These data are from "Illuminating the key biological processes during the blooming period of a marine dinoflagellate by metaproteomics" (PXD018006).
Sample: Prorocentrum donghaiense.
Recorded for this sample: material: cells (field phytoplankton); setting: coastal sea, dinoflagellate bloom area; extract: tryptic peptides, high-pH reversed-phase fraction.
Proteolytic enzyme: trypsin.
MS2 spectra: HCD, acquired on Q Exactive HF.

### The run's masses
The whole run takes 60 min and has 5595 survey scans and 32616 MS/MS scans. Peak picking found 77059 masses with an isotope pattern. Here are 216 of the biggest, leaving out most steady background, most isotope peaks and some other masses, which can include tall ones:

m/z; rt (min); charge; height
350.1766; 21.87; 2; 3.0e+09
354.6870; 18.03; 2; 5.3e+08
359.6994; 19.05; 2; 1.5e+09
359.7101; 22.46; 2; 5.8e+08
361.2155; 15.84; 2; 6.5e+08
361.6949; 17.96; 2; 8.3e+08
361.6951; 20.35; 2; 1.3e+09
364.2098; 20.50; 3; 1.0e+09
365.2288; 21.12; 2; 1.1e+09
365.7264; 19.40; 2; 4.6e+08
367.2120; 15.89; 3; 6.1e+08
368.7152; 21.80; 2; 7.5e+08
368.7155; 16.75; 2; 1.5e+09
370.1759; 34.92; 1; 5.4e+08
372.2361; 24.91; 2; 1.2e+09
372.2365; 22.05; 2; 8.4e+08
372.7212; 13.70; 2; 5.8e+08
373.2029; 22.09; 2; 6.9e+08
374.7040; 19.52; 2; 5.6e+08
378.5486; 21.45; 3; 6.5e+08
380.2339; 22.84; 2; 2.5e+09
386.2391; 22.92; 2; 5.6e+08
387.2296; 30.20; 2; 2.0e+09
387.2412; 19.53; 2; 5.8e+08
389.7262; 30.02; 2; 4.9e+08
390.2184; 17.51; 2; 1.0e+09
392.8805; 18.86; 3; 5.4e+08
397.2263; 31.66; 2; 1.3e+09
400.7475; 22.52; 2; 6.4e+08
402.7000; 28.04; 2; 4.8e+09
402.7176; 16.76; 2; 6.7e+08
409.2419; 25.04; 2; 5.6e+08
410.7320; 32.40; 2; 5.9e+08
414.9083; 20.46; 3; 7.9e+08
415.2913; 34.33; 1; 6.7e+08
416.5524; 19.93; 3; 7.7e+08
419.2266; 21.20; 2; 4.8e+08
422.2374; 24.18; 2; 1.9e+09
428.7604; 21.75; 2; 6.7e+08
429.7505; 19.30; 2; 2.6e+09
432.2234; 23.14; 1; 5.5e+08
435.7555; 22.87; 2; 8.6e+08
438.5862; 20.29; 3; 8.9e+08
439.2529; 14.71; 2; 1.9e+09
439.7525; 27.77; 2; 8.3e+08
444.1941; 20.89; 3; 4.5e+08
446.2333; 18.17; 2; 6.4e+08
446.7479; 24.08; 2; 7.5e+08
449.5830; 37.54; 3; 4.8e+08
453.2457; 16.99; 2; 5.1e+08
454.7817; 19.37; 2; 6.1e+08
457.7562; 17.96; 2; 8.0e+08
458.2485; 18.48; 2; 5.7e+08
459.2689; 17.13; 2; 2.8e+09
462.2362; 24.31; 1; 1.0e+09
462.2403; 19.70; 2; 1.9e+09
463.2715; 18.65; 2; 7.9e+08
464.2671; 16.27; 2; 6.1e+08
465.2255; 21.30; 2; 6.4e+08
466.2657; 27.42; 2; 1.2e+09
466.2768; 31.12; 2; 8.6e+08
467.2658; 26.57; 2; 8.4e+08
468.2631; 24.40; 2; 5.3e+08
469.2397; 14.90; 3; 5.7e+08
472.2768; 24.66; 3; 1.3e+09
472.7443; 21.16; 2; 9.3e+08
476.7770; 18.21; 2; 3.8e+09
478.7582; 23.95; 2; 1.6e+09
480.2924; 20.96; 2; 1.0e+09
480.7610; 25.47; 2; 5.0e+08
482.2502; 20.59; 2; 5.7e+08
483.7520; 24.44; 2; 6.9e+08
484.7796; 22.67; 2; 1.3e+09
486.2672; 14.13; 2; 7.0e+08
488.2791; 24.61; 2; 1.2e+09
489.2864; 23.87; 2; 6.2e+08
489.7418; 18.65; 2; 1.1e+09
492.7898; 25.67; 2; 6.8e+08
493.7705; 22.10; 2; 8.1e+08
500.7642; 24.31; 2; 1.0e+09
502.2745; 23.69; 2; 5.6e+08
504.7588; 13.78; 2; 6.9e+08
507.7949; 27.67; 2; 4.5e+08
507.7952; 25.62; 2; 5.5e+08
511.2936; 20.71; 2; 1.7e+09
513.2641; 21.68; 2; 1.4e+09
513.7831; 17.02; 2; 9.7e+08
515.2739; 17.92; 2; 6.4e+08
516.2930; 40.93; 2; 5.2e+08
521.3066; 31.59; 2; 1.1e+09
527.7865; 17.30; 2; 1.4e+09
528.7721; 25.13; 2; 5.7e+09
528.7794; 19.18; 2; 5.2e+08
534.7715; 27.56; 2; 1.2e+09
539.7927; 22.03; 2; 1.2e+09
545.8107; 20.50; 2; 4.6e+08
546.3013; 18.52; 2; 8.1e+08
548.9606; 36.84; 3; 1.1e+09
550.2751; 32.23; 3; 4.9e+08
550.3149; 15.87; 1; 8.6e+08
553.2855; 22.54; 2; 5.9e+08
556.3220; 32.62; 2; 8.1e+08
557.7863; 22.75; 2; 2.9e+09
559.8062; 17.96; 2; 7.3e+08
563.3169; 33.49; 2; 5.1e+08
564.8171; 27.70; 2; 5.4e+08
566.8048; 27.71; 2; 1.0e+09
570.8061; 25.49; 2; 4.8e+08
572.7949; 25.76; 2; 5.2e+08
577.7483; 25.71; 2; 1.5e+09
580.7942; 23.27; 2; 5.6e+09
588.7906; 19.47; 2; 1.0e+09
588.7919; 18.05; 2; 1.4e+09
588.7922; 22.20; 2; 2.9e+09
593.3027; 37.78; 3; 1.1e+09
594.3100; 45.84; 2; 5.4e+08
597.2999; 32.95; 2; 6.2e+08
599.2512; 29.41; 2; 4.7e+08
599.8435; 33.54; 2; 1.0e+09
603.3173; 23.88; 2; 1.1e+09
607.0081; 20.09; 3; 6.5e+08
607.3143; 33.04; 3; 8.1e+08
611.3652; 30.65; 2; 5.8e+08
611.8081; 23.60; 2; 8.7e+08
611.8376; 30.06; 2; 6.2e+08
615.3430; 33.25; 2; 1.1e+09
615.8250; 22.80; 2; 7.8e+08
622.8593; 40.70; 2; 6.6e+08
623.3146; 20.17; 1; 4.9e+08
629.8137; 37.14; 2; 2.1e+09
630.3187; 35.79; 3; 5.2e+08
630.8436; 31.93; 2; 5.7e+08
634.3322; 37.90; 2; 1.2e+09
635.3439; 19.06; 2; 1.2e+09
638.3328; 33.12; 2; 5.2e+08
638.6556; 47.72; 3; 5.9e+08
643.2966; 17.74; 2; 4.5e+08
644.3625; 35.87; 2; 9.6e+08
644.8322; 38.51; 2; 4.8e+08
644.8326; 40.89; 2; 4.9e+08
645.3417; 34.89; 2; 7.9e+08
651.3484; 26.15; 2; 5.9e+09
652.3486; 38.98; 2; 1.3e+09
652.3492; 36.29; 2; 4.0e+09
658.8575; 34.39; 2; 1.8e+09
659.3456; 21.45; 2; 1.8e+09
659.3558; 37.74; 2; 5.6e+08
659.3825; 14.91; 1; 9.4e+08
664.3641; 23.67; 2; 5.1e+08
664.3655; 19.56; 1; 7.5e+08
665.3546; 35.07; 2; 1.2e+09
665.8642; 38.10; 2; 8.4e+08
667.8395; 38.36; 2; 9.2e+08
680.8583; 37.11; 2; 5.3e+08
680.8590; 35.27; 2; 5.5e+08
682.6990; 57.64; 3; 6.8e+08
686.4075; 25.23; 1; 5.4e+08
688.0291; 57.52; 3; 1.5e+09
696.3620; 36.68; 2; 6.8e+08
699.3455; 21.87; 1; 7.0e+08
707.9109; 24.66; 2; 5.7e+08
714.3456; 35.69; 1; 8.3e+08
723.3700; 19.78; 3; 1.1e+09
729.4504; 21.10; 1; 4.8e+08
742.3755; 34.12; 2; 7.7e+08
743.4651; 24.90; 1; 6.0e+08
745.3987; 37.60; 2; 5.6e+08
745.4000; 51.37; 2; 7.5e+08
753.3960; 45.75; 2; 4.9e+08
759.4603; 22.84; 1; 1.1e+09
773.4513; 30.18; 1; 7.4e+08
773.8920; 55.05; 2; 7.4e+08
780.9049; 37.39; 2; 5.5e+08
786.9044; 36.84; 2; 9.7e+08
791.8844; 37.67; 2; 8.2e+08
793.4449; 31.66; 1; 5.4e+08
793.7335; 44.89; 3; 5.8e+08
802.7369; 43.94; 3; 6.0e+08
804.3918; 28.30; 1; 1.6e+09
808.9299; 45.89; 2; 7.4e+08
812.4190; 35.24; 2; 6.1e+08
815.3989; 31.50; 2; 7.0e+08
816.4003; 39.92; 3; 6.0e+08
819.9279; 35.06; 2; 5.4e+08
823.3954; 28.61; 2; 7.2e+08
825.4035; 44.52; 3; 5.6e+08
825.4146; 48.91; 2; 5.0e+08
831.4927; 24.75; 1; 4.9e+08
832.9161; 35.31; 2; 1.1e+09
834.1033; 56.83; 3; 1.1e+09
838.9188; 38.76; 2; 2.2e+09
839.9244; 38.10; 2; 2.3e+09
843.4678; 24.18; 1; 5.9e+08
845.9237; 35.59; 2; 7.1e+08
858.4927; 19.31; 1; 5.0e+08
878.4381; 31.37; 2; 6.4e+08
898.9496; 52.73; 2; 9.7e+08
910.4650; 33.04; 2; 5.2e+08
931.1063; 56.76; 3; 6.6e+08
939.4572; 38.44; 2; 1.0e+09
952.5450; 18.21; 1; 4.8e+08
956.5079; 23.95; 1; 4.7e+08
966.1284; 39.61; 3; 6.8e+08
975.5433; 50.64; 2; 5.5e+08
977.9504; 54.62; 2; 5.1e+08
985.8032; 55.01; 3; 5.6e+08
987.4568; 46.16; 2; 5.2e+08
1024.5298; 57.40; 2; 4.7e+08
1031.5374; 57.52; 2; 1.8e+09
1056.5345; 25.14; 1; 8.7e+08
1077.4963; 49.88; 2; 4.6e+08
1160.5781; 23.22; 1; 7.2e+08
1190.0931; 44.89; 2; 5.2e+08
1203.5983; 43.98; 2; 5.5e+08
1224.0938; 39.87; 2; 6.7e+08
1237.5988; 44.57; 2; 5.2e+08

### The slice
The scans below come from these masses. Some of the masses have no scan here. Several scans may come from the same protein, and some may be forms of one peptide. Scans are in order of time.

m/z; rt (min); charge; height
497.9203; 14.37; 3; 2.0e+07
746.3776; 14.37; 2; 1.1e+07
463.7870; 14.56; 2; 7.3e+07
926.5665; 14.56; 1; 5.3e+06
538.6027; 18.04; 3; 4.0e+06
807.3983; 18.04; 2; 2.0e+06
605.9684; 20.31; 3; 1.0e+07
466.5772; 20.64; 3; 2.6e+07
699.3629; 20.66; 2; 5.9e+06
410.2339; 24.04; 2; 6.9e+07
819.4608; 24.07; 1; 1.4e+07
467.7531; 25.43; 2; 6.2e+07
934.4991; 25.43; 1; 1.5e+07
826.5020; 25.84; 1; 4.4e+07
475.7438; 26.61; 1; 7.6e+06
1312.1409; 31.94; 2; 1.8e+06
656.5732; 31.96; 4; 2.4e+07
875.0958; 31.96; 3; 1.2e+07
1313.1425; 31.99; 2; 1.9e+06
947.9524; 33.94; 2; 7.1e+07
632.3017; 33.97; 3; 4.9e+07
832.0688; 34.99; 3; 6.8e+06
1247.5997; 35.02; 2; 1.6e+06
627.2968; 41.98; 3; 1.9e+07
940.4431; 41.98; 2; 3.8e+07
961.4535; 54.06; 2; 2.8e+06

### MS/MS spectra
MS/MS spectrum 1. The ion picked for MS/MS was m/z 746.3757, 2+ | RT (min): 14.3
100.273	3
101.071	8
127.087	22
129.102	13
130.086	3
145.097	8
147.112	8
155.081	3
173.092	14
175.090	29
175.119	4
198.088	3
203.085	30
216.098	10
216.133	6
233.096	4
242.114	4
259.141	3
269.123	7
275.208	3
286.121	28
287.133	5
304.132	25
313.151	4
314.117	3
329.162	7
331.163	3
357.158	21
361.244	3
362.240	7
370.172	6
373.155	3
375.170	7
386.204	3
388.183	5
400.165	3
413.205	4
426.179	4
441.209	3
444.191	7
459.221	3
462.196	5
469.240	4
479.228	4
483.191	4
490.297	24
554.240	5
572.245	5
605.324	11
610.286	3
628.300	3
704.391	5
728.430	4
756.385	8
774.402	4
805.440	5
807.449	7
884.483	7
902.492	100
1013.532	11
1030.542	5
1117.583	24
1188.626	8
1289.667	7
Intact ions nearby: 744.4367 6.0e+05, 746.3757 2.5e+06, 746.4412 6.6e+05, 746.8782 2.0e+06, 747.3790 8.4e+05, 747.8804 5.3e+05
Fragment annotation:
- 147.112: y(1) +K
- 275.208: y(2) +K
- 362.240: y(3) +S
- 490.297: y(5) +GA
- 605.324: y(6) +D
- 704.391: y(7) +V
- 805.440: y(8) +T
- 902.492: y(9) +P
- 1030.542: y(10) +Q
- 1117.583: y(11) +S
- 1188.626: y(12) +A
- 1289.667: y(13) +T
- 203.085: b(2) +AM
- 304.132: b(3) +T
- 375.170: b(4) +A
- 462.196: b(5) +S
- 129.102: y(1)-H2O
- 130.086: y(1)-NH3
- 884.483: y(9)-H2O
- 1013.532: y(10)-NH3
- 286.121: b(3)-H2O
- 357.158: b(4)-H2O
- 444.191: b(5)-H2O
- 572.245: b(6)-H2O
- 175.090: a(2)
- 145.097: int TA-CO
- 155.081: int TA-H2O
- 173.092: int TA
- 198.088: int SQ-H2O
- 216.098: int SQ
- 216.133: int SK
- 233.096: int MT
- 269.123: int ASQ-H2O
- 287.133: int ASQ
- 313.151: int SQP
- 388.183: int TASQ
- 413.205: int PTVD
- 101.071: immonium Q
Best candidate: AMTASQPTVDGASKK (prob. 0.99)
Source protein: Glyceraldehyde-3-phosphate dehydrogenase (GAPDH, T2B2L6, Prorocentrum donghaiense)

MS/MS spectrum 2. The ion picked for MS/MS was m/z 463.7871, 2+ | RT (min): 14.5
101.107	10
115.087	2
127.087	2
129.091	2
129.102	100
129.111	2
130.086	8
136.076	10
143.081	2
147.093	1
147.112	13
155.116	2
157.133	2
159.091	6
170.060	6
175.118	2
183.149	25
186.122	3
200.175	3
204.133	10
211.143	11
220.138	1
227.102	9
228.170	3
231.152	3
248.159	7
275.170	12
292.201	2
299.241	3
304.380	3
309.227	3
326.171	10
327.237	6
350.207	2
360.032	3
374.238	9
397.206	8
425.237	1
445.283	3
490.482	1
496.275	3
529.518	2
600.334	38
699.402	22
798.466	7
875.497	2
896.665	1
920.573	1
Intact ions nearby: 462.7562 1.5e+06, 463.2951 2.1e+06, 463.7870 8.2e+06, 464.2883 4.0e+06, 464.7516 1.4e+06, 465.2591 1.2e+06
Fragment annotation:
- 147.112: y(1) +K
- 204.133: y(2) +G
- 275.170: y(3) +A
- 374.238: y(4) +V
- 600.334: y(6) +PE
- 699.402: y(7) +V
- 350.207: y(7)^2
- 798.466: y(8) +V
- 228.170: b(2) +KV
- 327.237: b(3) +V
- 129.102: y(1)-H2O
- 130.086: y(1)-NH3
- 186.122: y(2)-H2O
- 211.143: b(2)-NH3
- 309.227: b(3)-H2O
- 101.107: a(1)
- 200.175: a(2)
- 299.241: a(3)
- 227.102: int PE
- 326.171: int VPE
- 397.206: int PEVA
- 425.237: int VVPE
Best candidate: KVVPEVAGK (prob. 0.99)
Source protein: Glyceraldehyde-3-phosphate dehydrogenase (GAPDH, T2B2L6, Prorocentrum donghaiense)

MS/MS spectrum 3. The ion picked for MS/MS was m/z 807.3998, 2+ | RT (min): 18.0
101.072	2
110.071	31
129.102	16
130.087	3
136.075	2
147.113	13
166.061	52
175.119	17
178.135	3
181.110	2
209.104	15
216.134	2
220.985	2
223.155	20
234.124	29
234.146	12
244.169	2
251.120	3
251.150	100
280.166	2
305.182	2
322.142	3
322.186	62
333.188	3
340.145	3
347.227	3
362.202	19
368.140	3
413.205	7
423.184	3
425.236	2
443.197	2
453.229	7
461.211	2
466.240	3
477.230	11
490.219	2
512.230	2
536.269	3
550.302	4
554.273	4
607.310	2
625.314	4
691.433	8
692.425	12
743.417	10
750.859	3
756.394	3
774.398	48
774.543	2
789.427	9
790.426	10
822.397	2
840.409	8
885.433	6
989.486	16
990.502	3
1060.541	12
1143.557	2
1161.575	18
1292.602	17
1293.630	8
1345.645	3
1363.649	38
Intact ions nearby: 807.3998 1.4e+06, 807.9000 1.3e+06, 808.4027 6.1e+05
Fragment annotation:
- 147.113: y(1) +K
- 234.146: y(2) +S
- 305.182: y(3) +A
- 362.202: y(4) +G
- 477.230: y(5) +D
- 774.398: y(8) +PTV
- 989.486: y(10) +SQ
- 1060.541: y(11) +A
- 1161.575: y(12) +T
- 1292.602: y(13) +M
- 1363.649: y(14) +A
- 750.859: y(15)^2 +H
- 251.150: b(2) +IH
- 322.186: b(3) +A
- 453.229: b(4) +M
- 554.273: b(5) +T
- 625.314: b(6) +A
- 840.409: b(8) +SQ
- 129.102: y(1)-H2O
- 130.087: y(1)-NH3
- 216.134: y(2)-H2O
- 756.394: y(8)-H2O
- 885.433: y(9)-NH3
- 1143.557: y(12)-H2O
- 1345.645: y(14)-H2O
- 536.269: b(5)-H2O
- 607.310: b(6)-H2O
- 822.397: b(8)-H2O
- 223.155: a(2)
- 209.104: int HA
- 340.145: int HAM
- 413.205: int PTVD
- 101.072: immonium Q
- 110.071: immonium H
Best candidate: IHAMTASQPTVDGASK (prob. 0.99)
Source protein: Glyceraldehyde-3-phosphate dehydrogenase (GAPDH, T2B2L6, Prorocentrum donghaiense)

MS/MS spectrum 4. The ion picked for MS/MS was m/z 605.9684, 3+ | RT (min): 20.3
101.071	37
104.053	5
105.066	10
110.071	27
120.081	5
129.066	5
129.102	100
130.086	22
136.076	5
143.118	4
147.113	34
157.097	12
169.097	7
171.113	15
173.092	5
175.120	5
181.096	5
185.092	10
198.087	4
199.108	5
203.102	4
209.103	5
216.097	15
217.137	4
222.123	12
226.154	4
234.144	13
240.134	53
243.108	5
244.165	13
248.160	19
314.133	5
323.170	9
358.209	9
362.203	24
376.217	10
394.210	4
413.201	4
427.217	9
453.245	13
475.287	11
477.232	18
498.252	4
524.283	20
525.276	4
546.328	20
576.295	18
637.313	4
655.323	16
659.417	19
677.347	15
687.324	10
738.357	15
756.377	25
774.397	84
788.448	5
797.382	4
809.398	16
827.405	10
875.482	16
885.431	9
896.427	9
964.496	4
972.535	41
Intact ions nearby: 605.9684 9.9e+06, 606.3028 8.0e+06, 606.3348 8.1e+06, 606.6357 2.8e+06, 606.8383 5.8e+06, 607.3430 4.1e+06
Against scan 3, the neutral mass is about 202.10 Da heavier. Shared peaks include that scan's y(1), y(2), y(4), y(5) and y(8). Moved by the same mass: scan 3's b(2) to 453.245 (b(4) here), b(3) to 524.283 (b(5) here), b(4) to 655.323 (b(6) here), b(5) to 756.377 (b(7) here), b(6) to 827.405 (b(8) here).
Fragment annotation:
- 147.113: y(1) +K
- 234.144: y(2) +S
- 362.203: y(4) +GA
- 477.232: y(5) +D
- 576.295: y(6) +V
- 677.347: y(7) +T
- 774.397: y(8) +P
- 203.102: b(2) +TT
- 453.245: b(4) +IH
- 524.283: b(5) +A
- 655.323: b(6) +M
- 756.377: b(7) +T
- 827.405: b(8) +A
- 129.102: y(1)-H2O
- 130.086: y(1)-NH3
- 173.092: y(4)-NH3^2
- 885.431: y(9)-NH3
- 185.092: b(2)-H2O
- 637.313: b(6)-H2O
- 738.357: b(7)-H2O
- 809.398: b(8)-H2O
- 896.427: b(9)-H2O
- 129.066: int GA
- 171.113: int PT-CO
- 181.096: int PT-H2O
- 198.087: int SQ-H2O
- 199.108: int PT
- 209.103: int HA
- 216.097: int SQ
- 413.201: int PTVD
- 101.071: immonium Q
- 104.053: immonium M
- 110.071: immonium H
Best candidate: TTIHAMTASQPTVDGASK (prob. 0.99)
Source protein: Glyceraldehyde-3-phosphate dehydrogenase (GAPDH, T2B2L6, Prorocentrum donghaiense)

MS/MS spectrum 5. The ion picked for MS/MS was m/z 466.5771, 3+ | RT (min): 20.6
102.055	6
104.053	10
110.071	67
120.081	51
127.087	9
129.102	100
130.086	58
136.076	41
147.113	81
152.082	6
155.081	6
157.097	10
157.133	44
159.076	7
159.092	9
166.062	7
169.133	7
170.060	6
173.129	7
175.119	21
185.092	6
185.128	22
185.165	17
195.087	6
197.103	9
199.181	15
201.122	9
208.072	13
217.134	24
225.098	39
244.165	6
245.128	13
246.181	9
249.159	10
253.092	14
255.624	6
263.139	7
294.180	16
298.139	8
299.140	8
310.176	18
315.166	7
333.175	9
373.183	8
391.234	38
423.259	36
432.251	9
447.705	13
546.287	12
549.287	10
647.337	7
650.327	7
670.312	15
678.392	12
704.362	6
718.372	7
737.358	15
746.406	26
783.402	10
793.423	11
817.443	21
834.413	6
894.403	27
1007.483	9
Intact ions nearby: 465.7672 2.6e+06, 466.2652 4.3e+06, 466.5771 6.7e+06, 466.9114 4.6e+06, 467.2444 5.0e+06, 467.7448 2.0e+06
Fragment annotation:
- 147.113: y(1) +K
- 294.180: y(2) +F
- 391.234: y(3) +P
- 225.098: b(2) +SH
- 299.140: b(5)^2 +TRD
- 894.403: b(8) +PAE
- 447.705: b(8)^2
- 1007.483: b(9) +I
- 129.102: y(1)-H2O
- 130.086: y(1)-NH3
- 647.337: y(11)-NH3^2
- 197.103: a(2)
- 298.139: int PAE
- 373.183: int TRD
- 102.055: immonium E
- 110.071: immonium H
- 120.081: immonium F
Best candidate: SHTRDPAEIPFK (prob. 0.99)
Source protein: Glyceraldehyde-3-phosphate dehydrogenase (GAPDH, T2B2L6, Prorocentrum donghaiense)

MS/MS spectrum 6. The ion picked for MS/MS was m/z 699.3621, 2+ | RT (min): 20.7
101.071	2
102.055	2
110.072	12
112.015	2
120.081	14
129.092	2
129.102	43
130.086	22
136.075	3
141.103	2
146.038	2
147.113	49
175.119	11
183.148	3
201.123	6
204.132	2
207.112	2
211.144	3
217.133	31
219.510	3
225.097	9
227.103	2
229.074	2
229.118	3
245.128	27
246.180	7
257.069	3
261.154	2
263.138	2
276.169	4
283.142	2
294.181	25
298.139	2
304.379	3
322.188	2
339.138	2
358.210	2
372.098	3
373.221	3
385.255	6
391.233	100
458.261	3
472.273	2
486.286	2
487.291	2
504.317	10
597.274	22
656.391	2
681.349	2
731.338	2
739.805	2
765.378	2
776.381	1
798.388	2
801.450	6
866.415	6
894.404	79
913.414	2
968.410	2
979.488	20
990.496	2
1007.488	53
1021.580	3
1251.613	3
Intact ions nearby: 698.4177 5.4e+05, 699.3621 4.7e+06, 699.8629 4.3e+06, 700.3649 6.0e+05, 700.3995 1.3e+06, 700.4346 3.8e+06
Same neutral mass as scan 5, at another charge and at about the same time. The peaks in common include that scan's b(2), b(8), b(9), y(1), y(2) and y(3).
Fragment annotation:
- 147.113: y(1) +K
- 294.181: y(2) +F
- 391.233: y(3) +P
- 504.317: y(4) +I
- 801.450: y(7) +PAE
- 225.097: b(2) +SH
- 597.274: b(5) +TRD
- 894.404: b(8) +PAE
- 1007.488: b(9) +I
- 1251.613: b(11) +PF
- 129.102: y(1)-H2O
- 130.086: y(1)-NH3
- 276.169: y(2)-H2O
- 373.221: y(3)-H2O
- 487.291: y(4)-NH3
- 866.415: a(8)
- 979.488: a(9)
- 183.148: int IP-CO
- 211.144: int IP
- 217.133: int PF-CO
- 245.128: int PF
- 298.139: int PAE
- 358.210: int IPF
- 102.055: immonium E
- 110.072: immonium H
- 120.081: immonium F
Best candidate: SHTRDPAEIPFK (prob. 0.99)
Source protein: Glyceraldehyde-3-phosphate dehydrogenase (GAPDH, T2B2L6, Prorocentrum donghaiense)

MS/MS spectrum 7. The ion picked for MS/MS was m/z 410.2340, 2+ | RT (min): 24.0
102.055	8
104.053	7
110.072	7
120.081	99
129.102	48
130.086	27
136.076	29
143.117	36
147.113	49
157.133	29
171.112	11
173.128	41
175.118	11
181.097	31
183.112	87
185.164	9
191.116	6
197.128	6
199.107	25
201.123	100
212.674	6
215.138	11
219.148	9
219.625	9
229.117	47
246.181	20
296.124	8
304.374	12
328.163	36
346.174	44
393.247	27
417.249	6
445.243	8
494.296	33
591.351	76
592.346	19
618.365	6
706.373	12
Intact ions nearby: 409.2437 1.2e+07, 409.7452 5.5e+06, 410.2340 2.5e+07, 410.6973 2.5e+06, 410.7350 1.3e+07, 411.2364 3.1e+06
Fragment annotation:
- 147.113: y(1) +K
- 246.181: y(2) +V
- 393.247: y(3) +F
- 494.296: y(4) +T
- 591.351: y(5) +P
- 706.373: y(6) +D
- 229.117: b(2) +LD
- 129.102: y(1)-H2O
- 130.086: y(1)-NH3
- 201.123: a(2)
- 171.112: int PT-CO
- 181.097: int PT-H2O
- 199.107: int PT
- 328.163: int PTF-H2O
- 346.174: int PTF
- 445.243: int PTFV
- 120.081: immonium F
Best candidate: LDPTFVK (prob. 0.99)
Source protein: Glyceraldehyde-3-phosphate dehydrogenase (GAPDH, T2B2L6, Prorocentrum donghaiense)

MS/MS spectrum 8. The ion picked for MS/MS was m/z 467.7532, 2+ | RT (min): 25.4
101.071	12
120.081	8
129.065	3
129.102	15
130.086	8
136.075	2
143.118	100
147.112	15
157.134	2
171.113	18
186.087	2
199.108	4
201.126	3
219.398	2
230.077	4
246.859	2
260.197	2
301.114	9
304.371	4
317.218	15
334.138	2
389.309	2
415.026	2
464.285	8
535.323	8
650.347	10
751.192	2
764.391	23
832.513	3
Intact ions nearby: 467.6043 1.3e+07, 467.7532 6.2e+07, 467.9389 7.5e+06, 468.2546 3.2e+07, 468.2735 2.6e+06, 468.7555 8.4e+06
Fragment annotation:
- 147.112: y(1) +K
- 260.197: y(2) +I
- 317.218: y(3) +G
- 464.285: y(4) +F
- 535.323: y(5) +A
- 650.347: y(6) +D
- 764.391: y(7) +N
- 171.113: b(2) +AV
- 129.102: y(1)-H2O
- 130.086: y(1)-NH3
- 143.118: a(2)
- 230.077: int ND
- 301.114: int NDA
- 334.138: int DAF
- 120.081: immonium F
Best candidate: AVNDAFGIK (prob. 0.99)
Source protein: Glyceraldehyde-3-phosphate dehydrogenase (GAPDH, T2B2L6, Prorocentrum donghaiense)

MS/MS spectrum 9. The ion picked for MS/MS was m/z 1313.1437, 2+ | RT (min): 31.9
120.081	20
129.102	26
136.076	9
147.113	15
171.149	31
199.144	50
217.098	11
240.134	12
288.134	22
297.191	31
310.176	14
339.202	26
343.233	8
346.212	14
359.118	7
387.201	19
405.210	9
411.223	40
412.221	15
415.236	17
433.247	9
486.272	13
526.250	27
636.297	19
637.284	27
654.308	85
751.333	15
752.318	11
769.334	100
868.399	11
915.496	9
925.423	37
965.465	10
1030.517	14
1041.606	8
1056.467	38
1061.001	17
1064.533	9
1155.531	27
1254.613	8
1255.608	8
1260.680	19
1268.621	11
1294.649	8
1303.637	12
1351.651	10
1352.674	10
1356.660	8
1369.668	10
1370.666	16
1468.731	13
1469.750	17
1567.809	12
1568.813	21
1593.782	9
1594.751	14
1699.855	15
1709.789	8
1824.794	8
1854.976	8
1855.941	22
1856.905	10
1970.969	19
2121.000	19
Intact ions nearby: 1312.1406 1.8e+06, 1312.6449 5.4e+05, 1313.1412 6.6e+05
Fragment annotation:
- 147.113: y(1) +K
- 310.176: y(2) +Y
- 411.223: y(3) +T
- 526.250: y(4) +D
- 654.308: y(5) +Q
- 769.334: y(6) +N(deam)
- 868.399: y(7) +V
- 925.423: y(8) +G
- 1056.467: y(9) +M
- 1155.531: y(10) +V
- 1268.621: y(11) +I
- 1369.668: y(12) +T
- 199.144: b(2) +VV
- 346.212: b(3) +F
- 433.247: b(4) +S
- 915.496: b(9)
- 1030.517: b(10) +D
- 1254.613: b(12) +SH
- 1468.731: b(14) +TI
- 1567.809: b(15) +V
- 129.102: y(1)-H2O
- 636.297: y(5)-H2O
- 637.284: y(5)-NH3
- 751.333: y(6)-H2O
- 752.318: y(6)-NH3
- 1351.651: y(12)-H2O
- 415.236: b(4)-H2O
- 486.272: b(5)-H2O
- 171.149: a(2)
- 1303.637: precursor-NH3^2
- 240.134: int APA
- 297.191: int PAK
- 359.118: int N(deam)QD
- 405.210: int VFSA
- 412.221: int PAKD
- 120.081: immonium F
- 136.076: immonium Y
- 1255.608: b(12) iso1
- 1370.666: y(12) iso1
- 1568.813: b(15) iso1
Best candidate: VVFSAPAKDDSHTIVMGVN(deam)QDTYK selected as M+2 (prob. 0.90)
Source protein: Glyceraldehyde-3-phosphate dehydrogenase (GAPDH, T2B2L6, Prorocentrum donghaiense)

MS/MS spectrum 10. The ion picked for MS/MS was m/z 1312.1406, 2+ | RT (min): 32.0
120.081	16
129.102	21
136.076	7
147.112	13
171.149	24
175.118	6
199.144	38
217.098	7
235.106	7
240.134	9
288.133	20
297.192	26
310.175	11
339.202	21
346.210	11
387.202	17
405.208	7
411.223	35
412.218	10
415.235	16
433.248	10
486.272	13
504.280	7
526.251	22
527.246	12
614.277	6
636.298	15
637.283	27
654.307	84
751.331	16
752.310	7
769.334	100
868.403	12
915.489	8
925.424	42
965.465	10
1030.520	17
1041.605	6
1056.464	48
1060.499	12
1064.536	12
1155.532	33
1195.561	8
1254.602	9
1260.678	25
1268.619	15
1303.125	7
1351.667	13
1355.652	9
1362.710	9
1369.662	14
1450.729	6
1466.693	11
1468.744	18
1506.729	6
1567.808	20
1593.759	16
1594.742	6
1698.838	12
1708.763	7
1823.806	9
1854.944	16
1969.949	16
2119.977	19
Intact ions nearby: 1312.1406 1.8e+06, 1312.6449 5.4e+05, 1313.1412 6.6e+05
Fragment annotation:
- 147.112: y(1) +K
- 310.175: y(2) +Y
- 411.223: y(3) +T
- 526.251: y(4) +D
- 654.307: y(5) +Q
- 769.334: y(6) +N(deam)
- 868.403: y(7) +V
- 925.424: y(8) +G
- 1056.464: y(9) +M
- 1155.532: y(10) +V
- 1268.619: y(11) +I
- 1369.662: y(12) +T
- 1506.729: y(13) +H
- 1593.759: y(14) +S
- 1708.763: y(15) +D
- 1823.806: y(16) +D
- 2119.977: y(19) +PAK
- 1060.499: y(19)^2
- 199.144: b(2) +VV
- 346.210: b(3) +F
- 433.248: b(4) +S
- 504.280: b(5) +A
- 915.489: b(9)
- 1030.520: b(10) +D
- 1254.602: b(12) +SH
- 1355.652: b(13) +T
- 1468.744: b(14) +I
- 1567.808: b(15) +V
- 1698.838: b(16) +M
- 1854.944: b(18) +GV
- 1969.949: b(19) +N(deam)
- 129.102: y(1)-H2O
- 636.298: y(5)-H2O
- 637.283: y(5)-NH3
- 751.331: y(6)-H2O
- 752.310: y(6)-NH3
- 1351.667: y(12)-H2O
- 415.235: b(4)-H2O
- 486.272: b(5)-H2O
- 1450.729: b(14)-H2O
- 171.149: a(2)
- 1303.125: precursor-H2O^2
- 217.098: int FS-H2O
- 235.106: int FS
- 240.134: int APA
- 297.192: int PAK
- 387.202: int VMGV
- 412.218: int PAKD
- 527.246: int PAKDD
- 614.277: int PAKDDS
- 120.081: immonium F
- 136.076: immonium Y
Best candidate: VVFSAPAKDDSHTIVMGVN(deam)QDTYK (prob. 0.99)
Source protein: Glyceraldehyde-3-phosphate dehydrogenase (GAPDH, T2B2L6, Prorocentrum donghaiense)

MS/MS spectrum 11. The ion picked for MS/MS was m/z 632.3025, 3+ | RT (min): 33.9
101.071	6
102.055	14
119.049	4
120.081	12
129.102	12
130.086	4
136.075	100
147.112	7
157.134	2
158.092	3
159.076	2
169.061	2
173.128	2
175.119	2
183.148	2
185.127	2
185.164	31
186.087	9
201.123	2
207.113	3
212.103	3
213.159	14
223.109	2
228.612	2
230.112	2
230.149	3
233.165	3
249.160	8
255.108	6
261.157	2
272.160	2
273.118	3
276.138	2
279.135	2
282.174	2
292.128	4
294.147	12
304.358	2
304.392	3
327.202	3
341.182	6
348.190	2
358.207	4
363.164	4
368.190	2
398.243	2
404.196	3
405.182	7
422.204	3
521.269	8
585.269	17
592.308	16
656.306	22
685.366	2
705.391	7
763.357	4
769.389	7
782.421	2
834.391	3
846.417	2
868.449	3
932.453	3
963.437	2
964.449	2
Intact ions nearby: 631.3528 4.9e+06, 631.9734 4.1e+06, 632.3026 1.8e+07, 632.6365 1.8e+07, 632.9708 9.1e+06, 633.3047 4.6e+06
Fragment annotation:
- 147.112: y(1) +K
- 294.147: y(2) +M(ox)
- 422.204: y(3) +Q
- 585.269: y(4) +Y
- 656.306: y(5) +A
- 769.389: y(6) +L
- 932.453: y(7) +Y
- 213.159: b(2) +LV
- 327.202: b(3) +N
- 398.243: b(4) +A
- 763.357: b(7) +SYD
- 834.391: b(8) +A
- 963.437: b(9) +E
- 129.102: y(1)-H2O
- 130.086: y(1)-NH3
- 230.149: y(2)-CH4SO
- 276.138: y(2)-H2O
- 358.207: y(3)-CH4SO
- 404.196: y(3)-H2O
- 405.182: y(3)-NH3
- 521.269: y(4)-CH4SO
- 592.308: y(5)-CH4SO
- 705.391: y(6)-CH4SO
- 868.449: y(7)-CH4SO
- 185.164: a(2)
- 157.134: int LA-CO
- 158.092: int NA-CO
- 159.076: int AS
- 185.127: int LA
- 186.087: int NA
- 255.108: int NAS-H2O
- 273.118: int NAS
- 292.128: int YQ
- 348.190: int YLA
- 363.164: int AYQ
- 101.071: immonium Q
- 102.055: immonium E
- 136.075: immonium Y
- 964.449: b(9) iso1
Best candidate: LVNASYDAEYLAYQM(ox)K (prob. 0.99)
Source protein: Glyceraldehyde-3-phosphate dehydrogenase (GAPDH, T2B2L6, Prorocentrum donghaiense)

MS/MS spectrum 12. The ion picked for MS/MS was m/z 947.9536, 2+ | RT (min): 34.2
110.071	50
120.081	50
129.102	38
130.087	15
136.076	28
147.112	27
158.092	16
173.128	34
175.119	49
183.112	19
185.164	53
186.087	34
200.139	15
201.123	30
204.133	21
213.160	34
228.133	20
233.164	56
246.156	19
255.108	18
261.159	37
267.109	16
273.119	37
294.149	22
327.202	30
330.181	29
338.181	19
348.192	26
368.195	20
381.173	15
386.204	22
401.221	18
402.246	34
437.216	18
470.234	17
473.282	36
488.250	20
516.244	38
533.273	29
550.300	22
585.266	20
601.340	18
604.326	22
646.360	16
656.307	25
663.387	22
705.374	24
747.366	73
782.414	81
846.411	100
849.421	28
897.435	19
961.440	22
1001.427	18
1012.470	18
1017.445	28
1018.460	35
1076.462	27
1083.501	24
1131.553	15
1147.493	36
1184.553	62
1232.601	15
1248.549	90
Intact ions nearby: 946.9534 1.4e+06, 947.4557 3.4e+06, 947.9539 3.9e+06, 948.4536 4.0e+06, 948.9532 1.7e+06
Fragment annotation:
- 175.119: y(1) +R
- 246.156: y(2) +A
- 846.411: y(7)
- 961.440: y(8) +D
- 1076.462: y(9) +D
- 1147.493: y(10) +A
- 1248.549: y(11) +T
- 261.159: b(2) +LF
- 348.192: b(3) +S
- 533.273: b(5) +AN
- 646.360: b(6) +I
- 158.092: y(1)-NH3
- 782.414: y(7)-CH4SO
- 897.435: y(8)-CH4SO
- 1012.470: y(9)-CH4SO
- 1083.501: y(10)-CH4SO
- 1184.553: y(11)-CH4SO
- 330.181: b(3)-H2O
- 401.221: b(4)-H2O
- 516.244: b(5)-NH3
- 233.164: a(2)
- 255.108: int SAN-H2O
- 273.119: int SAN
- 386.204: int SANI
- 120.081: immonium F
Best candidate: LFSANITADDPNEM(ox)IAR selected as M+1 (prob. 0.90)
Source protein: ribulose-bisphosphate carboxylase (rbcL, U3NHZ5, Prorocentrum donghaiense)

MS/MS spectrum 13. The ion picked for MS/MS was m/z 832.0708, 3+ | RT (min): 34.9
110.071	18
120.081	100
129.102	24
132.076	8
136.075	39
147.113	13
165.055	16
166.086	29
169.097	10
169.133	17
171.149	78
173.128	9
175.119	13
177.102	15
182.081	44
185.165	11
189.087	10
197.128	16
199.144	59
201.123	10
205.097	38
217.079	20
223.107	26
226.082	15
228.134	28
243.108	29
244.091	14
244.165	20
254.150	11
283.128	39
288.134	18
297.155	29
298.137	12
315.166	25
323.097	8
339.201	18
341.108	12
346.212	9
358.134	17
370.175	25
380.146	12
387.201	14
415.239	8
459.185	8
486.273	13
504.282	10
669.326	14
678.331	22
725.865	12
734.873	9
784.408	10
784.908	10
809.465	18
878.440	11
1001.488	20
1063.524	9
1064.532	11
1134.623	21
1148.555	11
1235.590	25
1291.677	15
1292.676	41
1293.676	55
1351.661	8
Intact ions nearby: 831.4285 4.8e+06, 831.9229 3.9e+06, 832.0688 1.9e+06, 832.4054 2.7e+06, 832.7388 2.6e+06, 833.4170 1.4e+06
Compared with scan 10, the neutral mass is about 129.08 Da lighter. Shared peaks include that scan's b(2), b(3) and b(5).
Fragment annotation:
- 182.081: y(1) +Y
- 283.128: y(2) +T
- 199.144: b(2) +VV
- 346.212: b(3) +F
- 504.282: b(5) +SA
- 678.331: b(13)^2
- 734.873: b(14)^2 +I
- 784.408: b(15)^2 +V
- 878.440: b(17)^2 +MG
- 380.146: y(3)-H2O
- 486.273: b(5)-H2O
- 669.326: b(13)-H2O^2
- 725.865: b(14)-H2O^2
- 1148.555: b(22)-NH3^2
- 171.149: a(2)
- 315.166: int AKD
- 358.134: int NQD
- 459.185: int NQDT
- 110.071: immonium H
- 120.081: immonium F
- 136.075: immonium Y
- 784.908: b(15)^2 iso1
Best candidate: VVFSAPAKDDSHTIVMGVNQDTY (prob. 0.90)
Source protein: Glyceraldehyde-3-phosphate dehydrogenase (GAPDH, T2B2L6, Prorocentrum donghaiense)

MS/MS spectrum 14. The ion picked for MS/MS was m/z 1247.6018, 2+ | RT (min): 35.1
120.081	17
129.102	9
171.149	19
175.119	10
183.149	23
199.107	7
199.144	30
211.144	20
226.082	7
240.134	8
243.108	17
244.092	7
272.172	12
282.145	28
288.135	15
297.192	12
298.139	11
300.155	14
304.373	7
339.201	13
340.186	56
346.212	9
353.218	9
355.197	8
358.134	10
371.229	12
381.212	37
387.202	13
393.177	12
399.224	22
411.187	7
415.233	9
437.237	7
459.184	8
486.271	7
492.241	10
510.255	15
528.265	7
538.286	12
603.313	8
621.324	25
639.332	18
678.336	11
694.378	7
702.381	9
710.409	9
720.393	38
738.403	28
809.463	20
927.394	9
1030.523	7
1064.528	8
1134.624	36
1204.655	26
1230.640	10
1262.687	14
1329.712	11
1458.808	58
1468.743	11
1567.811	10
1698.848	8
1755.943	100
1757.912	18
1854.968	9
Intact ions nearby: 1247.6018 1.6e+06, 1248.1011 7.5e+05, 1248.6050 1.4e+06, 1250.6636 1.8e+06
The same neutral mass as scan 13, in a different charge state and at about the same time. The peaks in common include that scan's b(2), b(3) and b(13)^2.
Fragment annotation:
- 927.394: y(8)
- 199.144: b(2) +VV
- 346.212: b(3) +F
- 1030.523: b(10)
- 678.336: b(13)^2 +SHT
- 1468.743: b(14) +I
- 1567.811: b(15) +V
- 1698.848: b(16) +M
- 415.233: b(4)-H2O
- 486.271: b(5)-H2O
- 171.149: a(2)
- 120.081: immonium F
Best candidate: VVFSAPAKDDSHTIVMGVNQDTY (prob. 0.85)
Source protein: Glyceraldehyde-3-phosphate dehydrogenase (GAPDH, T2B2L6, Prorocentrum donghaiense)

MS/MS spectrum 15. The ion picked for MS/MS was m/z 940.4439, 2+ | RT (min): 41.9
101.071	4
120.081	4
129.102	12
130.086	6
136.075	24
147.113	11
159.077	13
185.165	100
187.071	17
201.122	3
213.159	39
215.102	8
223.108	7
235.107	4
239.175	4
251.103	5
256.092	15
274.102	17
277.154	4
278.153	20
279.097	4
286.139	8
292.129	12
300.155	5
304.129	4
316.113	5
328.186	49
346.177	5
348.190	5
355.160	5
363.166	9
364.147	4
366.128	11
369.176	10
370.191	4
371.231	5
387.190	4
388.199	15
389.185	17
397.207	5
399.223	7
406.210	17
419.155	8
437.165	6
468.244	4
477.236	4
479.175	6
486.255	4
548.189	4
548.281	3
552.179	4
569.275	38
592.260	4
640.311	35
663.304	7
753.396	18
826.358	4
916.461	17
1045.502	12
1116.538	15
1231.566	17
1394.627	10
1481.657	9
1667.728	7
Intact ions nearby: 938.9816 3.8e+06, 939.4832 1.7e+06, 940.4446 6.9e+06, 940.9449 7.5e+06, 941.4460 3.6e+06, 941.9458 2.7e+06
Fragment annotation:
- 147.113: y(1) +K
- 278.153: y(2) +M
- 406.210: y(3) +Q
- 569.275: y(4) +Y
- 640.311: y(5) +A
- 753.396: y(6) +L
- 916.461: y(7) +Y
- 1045.502: y(8) +E
- 1116.538: y(9) +A
- 1231.566: y(10) +D
- 1394.627: y(11) +Y
- 1481.657: y(12) +S
- 1667.728: y(14) +N(deam)A
- 213.159: b(2) +LV
- 328.186: b(3) +N(deam)
- 399.223: b(4) +A
- 486.255: b(5) +S
- 129.102: y(1)-H2O
- 130.086: y(1)-NH3
- 388.199: y(3)-H2O
- 389.185: y(3)-NH3
- 468.244: b(5)-H2O
- 185.165: a(2)
- 371.231: a(4)
- 159.077: int AS
- 187.071: int N(deam)A
- 215.102: int VN(deam)
- 223.108: int SY-CO
- 235.107: int AY
- 251.103: int SY
- 256.092: int N(deam)AS-H2O
- 274.102: int N(deam)AS
- 277.154: int YL
- 279.097: int YD
- 286.139: int VN(deam)A
- 292.129: int YQ
- 316.113: int DAE
- 348.190: int YLA
- 363.166: int AYQ
- 364.147: int AEY
- 366.128: int SYD
- 437.165: int N(deam)ASY
- 477.236: int AEYL
- 479.175: int YDAE
- 101.071: immonium Q
- 136.075: immonium Y
Best candidate: LVN(deam)ASYDAEYLAYQMK (prob. 0.99)
Source protein: Glyceraldehyde-3-phosphate dehydrogenase (GAPDH, T2B2L6, Prorocentrum donghaiense)

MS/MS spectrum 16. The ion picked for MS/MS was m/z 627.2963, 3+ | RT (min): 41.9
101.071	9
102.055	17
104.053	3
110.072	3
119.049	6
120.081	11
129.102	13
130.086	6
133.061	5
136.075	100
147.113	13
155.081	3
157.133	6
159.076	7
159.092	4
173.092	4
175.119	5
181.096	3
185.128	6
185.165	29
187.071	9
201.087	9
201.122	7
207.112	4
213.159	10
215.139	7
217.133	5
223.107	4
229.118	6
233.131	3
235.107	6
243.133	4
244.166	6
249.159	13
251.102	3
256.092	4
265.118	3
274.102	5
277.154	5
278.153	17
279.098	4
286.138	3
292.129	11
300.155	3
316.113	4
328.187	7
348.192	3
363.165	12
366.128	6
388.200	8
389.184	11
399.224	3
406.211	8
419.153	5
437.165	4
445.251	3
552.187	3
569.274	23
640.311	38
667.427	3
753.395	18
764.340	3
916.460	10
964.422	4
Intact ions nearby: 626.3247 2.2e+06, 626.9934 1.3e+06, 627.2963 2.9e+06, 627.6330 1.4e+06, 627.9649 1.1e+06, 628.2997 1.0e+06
Same neutral mass as scan 15, at another charge and at about the same time. The peaks in common include scan 15's b(4), y(1), y(2), y(3), y(4), y(5), y(6) and y(7).
Fragment annotation:
- 147.113: y(1) +K
- 278.153: y(2) +M
- 406.211: y(3) +Q
- 569.274: y(4) +Y
- 640.311: y(5) +A
- 753.395: y(6) +L
- 916.460: y(7) +Y
- 213.159: b(2) +LV
- 328.187: b(3) +N(deam)
- 399.224: b(4) +A
- 764.340: b(7) +SYD
- 964.422: b(9) +AE
- 129.102: y(1)-H2O
- 130.086: y(1)-NH3
- 388.200: y(3)-H2O
- 389.184: y(3)-NH3
- 185.165: a(2)
- 157.133: int LA-CO
- 159.076: int AS
- 173.092: int AE-CO
- 185.128: int LA
- 187.071: int N(deam)A
- 201.087: int AE
- 207.112: int AY-CO
- 223.107: int SY-CO
- 235.107: int AY
- 249.159: int YL-CO
- 251.102: int SY
- 256.092: int N(deam)AS-H2O
- 274.102: int N(deam)AS
- 277.154: int YL
- 279.098: int YD
- 286.138: int VN(deam)A
- 292.129: int YQ
- 316.113: int DAE
- 348.192: int YLA
- 363.165: int AYQ
- 366.128: int SYD
- 437.165: int N(deam)ASY
- 101.071: immonium Q
- 102.055: immonium E
- 104.053: immonium M
- 136.075: immonium Y
Best candidate: LVN(deam)ASYDAEYLAYQMK (prob. 0.99)
Source protein: Glyceraldehyde-3-phosphate dehydrogenase (GAPDH, T2B2L6, Prorocentrum donghaiense)

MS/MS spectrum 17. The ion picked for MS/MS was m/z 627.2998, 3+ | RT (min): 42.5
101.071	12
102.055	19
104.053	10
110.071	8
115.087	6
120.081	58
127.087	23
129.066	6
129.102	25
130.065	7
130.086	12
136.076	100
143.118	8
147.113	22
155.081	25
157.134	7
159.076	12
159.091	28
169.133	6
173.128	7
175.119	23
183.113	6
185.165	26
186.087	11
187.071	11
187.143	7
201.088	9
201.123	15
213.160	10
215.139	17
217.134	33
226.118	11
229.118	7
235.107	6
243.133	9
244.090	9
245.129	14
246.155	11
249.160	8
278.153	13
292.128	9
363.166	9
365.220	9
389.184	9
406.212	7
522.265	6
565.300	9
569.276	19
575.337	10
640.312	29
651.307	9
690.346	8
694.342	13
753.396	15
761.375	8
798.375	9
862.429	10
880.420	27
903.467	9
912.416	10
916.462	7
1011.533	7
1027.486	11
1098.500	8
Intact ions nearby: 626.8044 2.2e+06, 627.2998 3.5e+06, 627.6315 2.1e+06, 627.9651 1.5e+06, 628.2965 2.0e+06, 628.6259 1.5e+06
Same neutral mass as scan 15, in a different charge state. Shared peaks include scan 15's b(2), y(1), y(2), y(3), y(4), y(5), y(6) and y(7).
Fragment annotation:
- 147.113: y(1) +K
- 278.153: y(2) +M
- 406.212: y(3) +Q
- 569.276: y(4) +Y
- 640.312: y(5) +A
- 753.396: y(6) +L
- 916.462: y(7) +Y
- 213.160: b(2) +LV
- 129.102: y(1)-H2O
- 130.086: y(1)-NH3
- 389.184: y(3)-NH3
- 1027.486: y(8)-H2O
- 185.165: a(2)
- 363.166: int AYQ
- 101.071: immonium Q
- 102.055: immonium E
- 104.053: immonium M
- 136.076: immonium Y
Best candidate: LVN(deam)ASYDAEYLAYQMK (prob. 0.60); else LVNASYDAEYLAYQMK selected as M+1 (prob. 0.30)
The extra dalton could be deamidation or an isotope peak.
Source protein: Glyceraldehyde-3-phosphate dehydrogenase (GAPDH, T2B2L6, Prorocentrum donghaiense)

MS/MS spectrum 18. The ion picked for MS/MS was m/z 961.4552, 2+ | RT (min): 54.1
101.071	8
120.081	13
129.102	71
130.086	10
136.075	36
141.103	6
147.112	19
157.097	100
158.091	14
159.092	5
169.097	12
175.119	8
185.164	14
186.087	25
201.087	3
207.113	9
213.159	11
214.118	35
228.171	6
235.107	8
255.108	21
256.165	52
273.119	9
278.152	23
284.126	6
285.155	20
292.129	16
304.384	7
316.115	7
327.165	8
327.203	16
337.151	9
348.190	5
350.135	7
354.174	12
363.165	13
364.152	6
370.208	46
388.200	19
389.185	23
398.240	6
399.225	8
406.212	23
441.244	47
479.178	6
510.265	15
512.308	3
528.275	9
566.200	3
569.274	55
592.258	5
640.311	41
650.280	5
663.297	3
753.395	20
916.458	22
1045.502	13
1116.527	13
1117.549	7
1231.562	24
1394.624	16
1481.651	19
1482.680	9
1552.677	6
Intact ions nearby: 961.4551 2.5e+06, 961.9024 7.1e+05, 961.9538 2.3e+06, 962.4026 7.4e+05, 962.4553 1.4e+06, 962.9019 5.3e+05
Relative to scan 15, the neutral mass is about 42.02 Da heavier. The peaks in common include that scan's y(5), y(6), y(7), y(8), y(9), y(10), y(11) and y(12). Shifted by that mass: scan 15's b(3) to 370.208, b(4) to 441.244, b(5) to 528.275.
Fragment annotation:
- 147.112: y(1) +K
- 278.152: y(2) +M
- 406.212: y(3) +Q
- 569.274: y(4) +Y
- 640.311: y(5) +A
- 753.395: y(6) +L
- 916.458: y(7) +Y
- 1045.502: y(8) +E
- 1116.527: y(9) +A
- 1231.562: y(10) +D
- 1394.624: y(11) +Y
- 1481.651: y(12) +S
- 157.097: b(1) +(carb)-L
- 256.165: b(2) +V
- 370.208: b(3) +N
- 441.244: b(4) +A
- 528.275: b(5) +S
- 130.086: y(1)-NH3
- 388.200: y(3)-H2O
- 389.185: y(3)-NH3
- 510.265: b(5)-H2O
- 129.102: a(1)
- 228.171: a(2)
- 158.091: int NA-CO
- 186.087: int NA
- 201.087: int AE
- 207.113: int AY-CO
- 214.118: int VN
- 235.107: int AY
- 255.108: int NAS-H2O
- 273.119: int NAS
- 285.155: int VNA
- 292.129: int YQ
- 316.115: int DAE
- 348.190: int YLA
- 350.135: int YDA
- 363.165: int AYQ
- 364.152: int AEY
- 479.178: int YDAE
- 101.071: immonium Q
- 136.075: immonium Y
Best candidate: (carb)-LVNASYDAEYLAYQMK (prob. 0.90)
Source protein: Glyceraldehyde-3-phosphate dehydrogenase (GAPDH, T2B2L6, Prorocentrum donghaiense)

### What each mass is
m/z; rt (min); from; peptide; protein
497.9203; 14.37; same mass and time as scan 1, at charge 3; AMTASQPTVDGASKK; GAPDH
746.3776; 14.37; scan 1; AMTASQPTVDGASKK; GAPDH
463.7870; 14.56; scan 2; KVVPEVAGK; GAPDH
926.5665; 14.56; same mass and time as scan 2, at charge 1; KVVPEVAGK; GAPDH
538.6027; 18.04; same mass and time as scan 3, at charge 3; IHAMTASQPTVDGASK; GAPDH
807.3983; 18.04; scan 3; IHAMTASQPTVDGASK; GAPDH
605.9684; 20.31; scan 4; TTIHAMTASQPTVDGASK; GAPDH
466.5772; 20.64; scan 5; SHTRDPAEIPFK; GAPDH
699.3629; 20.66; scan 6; SHTRDPAEIPFK; GAPDH
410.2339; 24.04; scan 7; LDPTFVK; GAPDH
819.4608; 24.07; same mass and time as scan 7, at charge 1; LDPTFVK; GAPDH
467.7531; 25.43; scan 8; AVNDAFGIK; GAPDH
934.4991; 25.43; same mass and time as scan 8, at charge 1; AVNDAFGIK; GAPDH
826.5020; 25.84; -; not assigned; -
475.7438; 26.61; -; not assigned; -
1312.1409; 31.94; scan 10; VVFSAPAKDDSHTIVMGVN(deam)QDTYK; GAPDH
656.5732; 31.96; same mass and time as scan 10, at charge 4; VVFSAPAKDDSHTIVMGVN(deam)QDTYK; GAPDH
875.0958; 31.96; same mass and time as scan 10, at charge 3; VVFSAPAKDDSHTIVMGVN(deam)QDTYK; GAPDH
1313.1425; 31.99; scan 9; VVFSAPAKDDSHTIVMGVN(deam)QDTYK selected as M+2; GAPDH
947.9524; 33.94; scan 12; LFSANITADDPNEM(ox)IAR selected as M+1; rbcL
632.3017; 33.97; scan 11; LVNASYDAEYLAYQM(ox)K; GAPDH
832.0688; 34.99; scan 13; VVFSAPAKDDSHTIVMGVNQDTY; GAPDH
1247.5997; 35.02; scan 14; VVFSAPAKDDSHTIVMGVNQDTY; GAPDH
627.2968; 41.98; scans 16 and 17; LVN(deam)ASYDAEYLAYQMK; GAPDH
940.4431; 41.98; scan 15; LVN(deam)ASYDAEYLAYQMK; GAPDH
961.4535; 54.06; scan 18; (carb)-LVNASYDAEYLAYQMK; GAPDH

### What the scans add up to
- Scans 1, 2, 3, 4, 5, 6, 7, 8, 9, 10, 11, 13, 14, 15, 16, 17 and 18: 10 peptides of Glyceraldehyde-3-phosphate dehydrogenase (GAPDH, T2B2L6, Prorocentrum donghaiense). These scans cover residues 12-27, 56-67, 98-121, 143-151, 156-174, 199-207 and 283-289 of its 317 residues.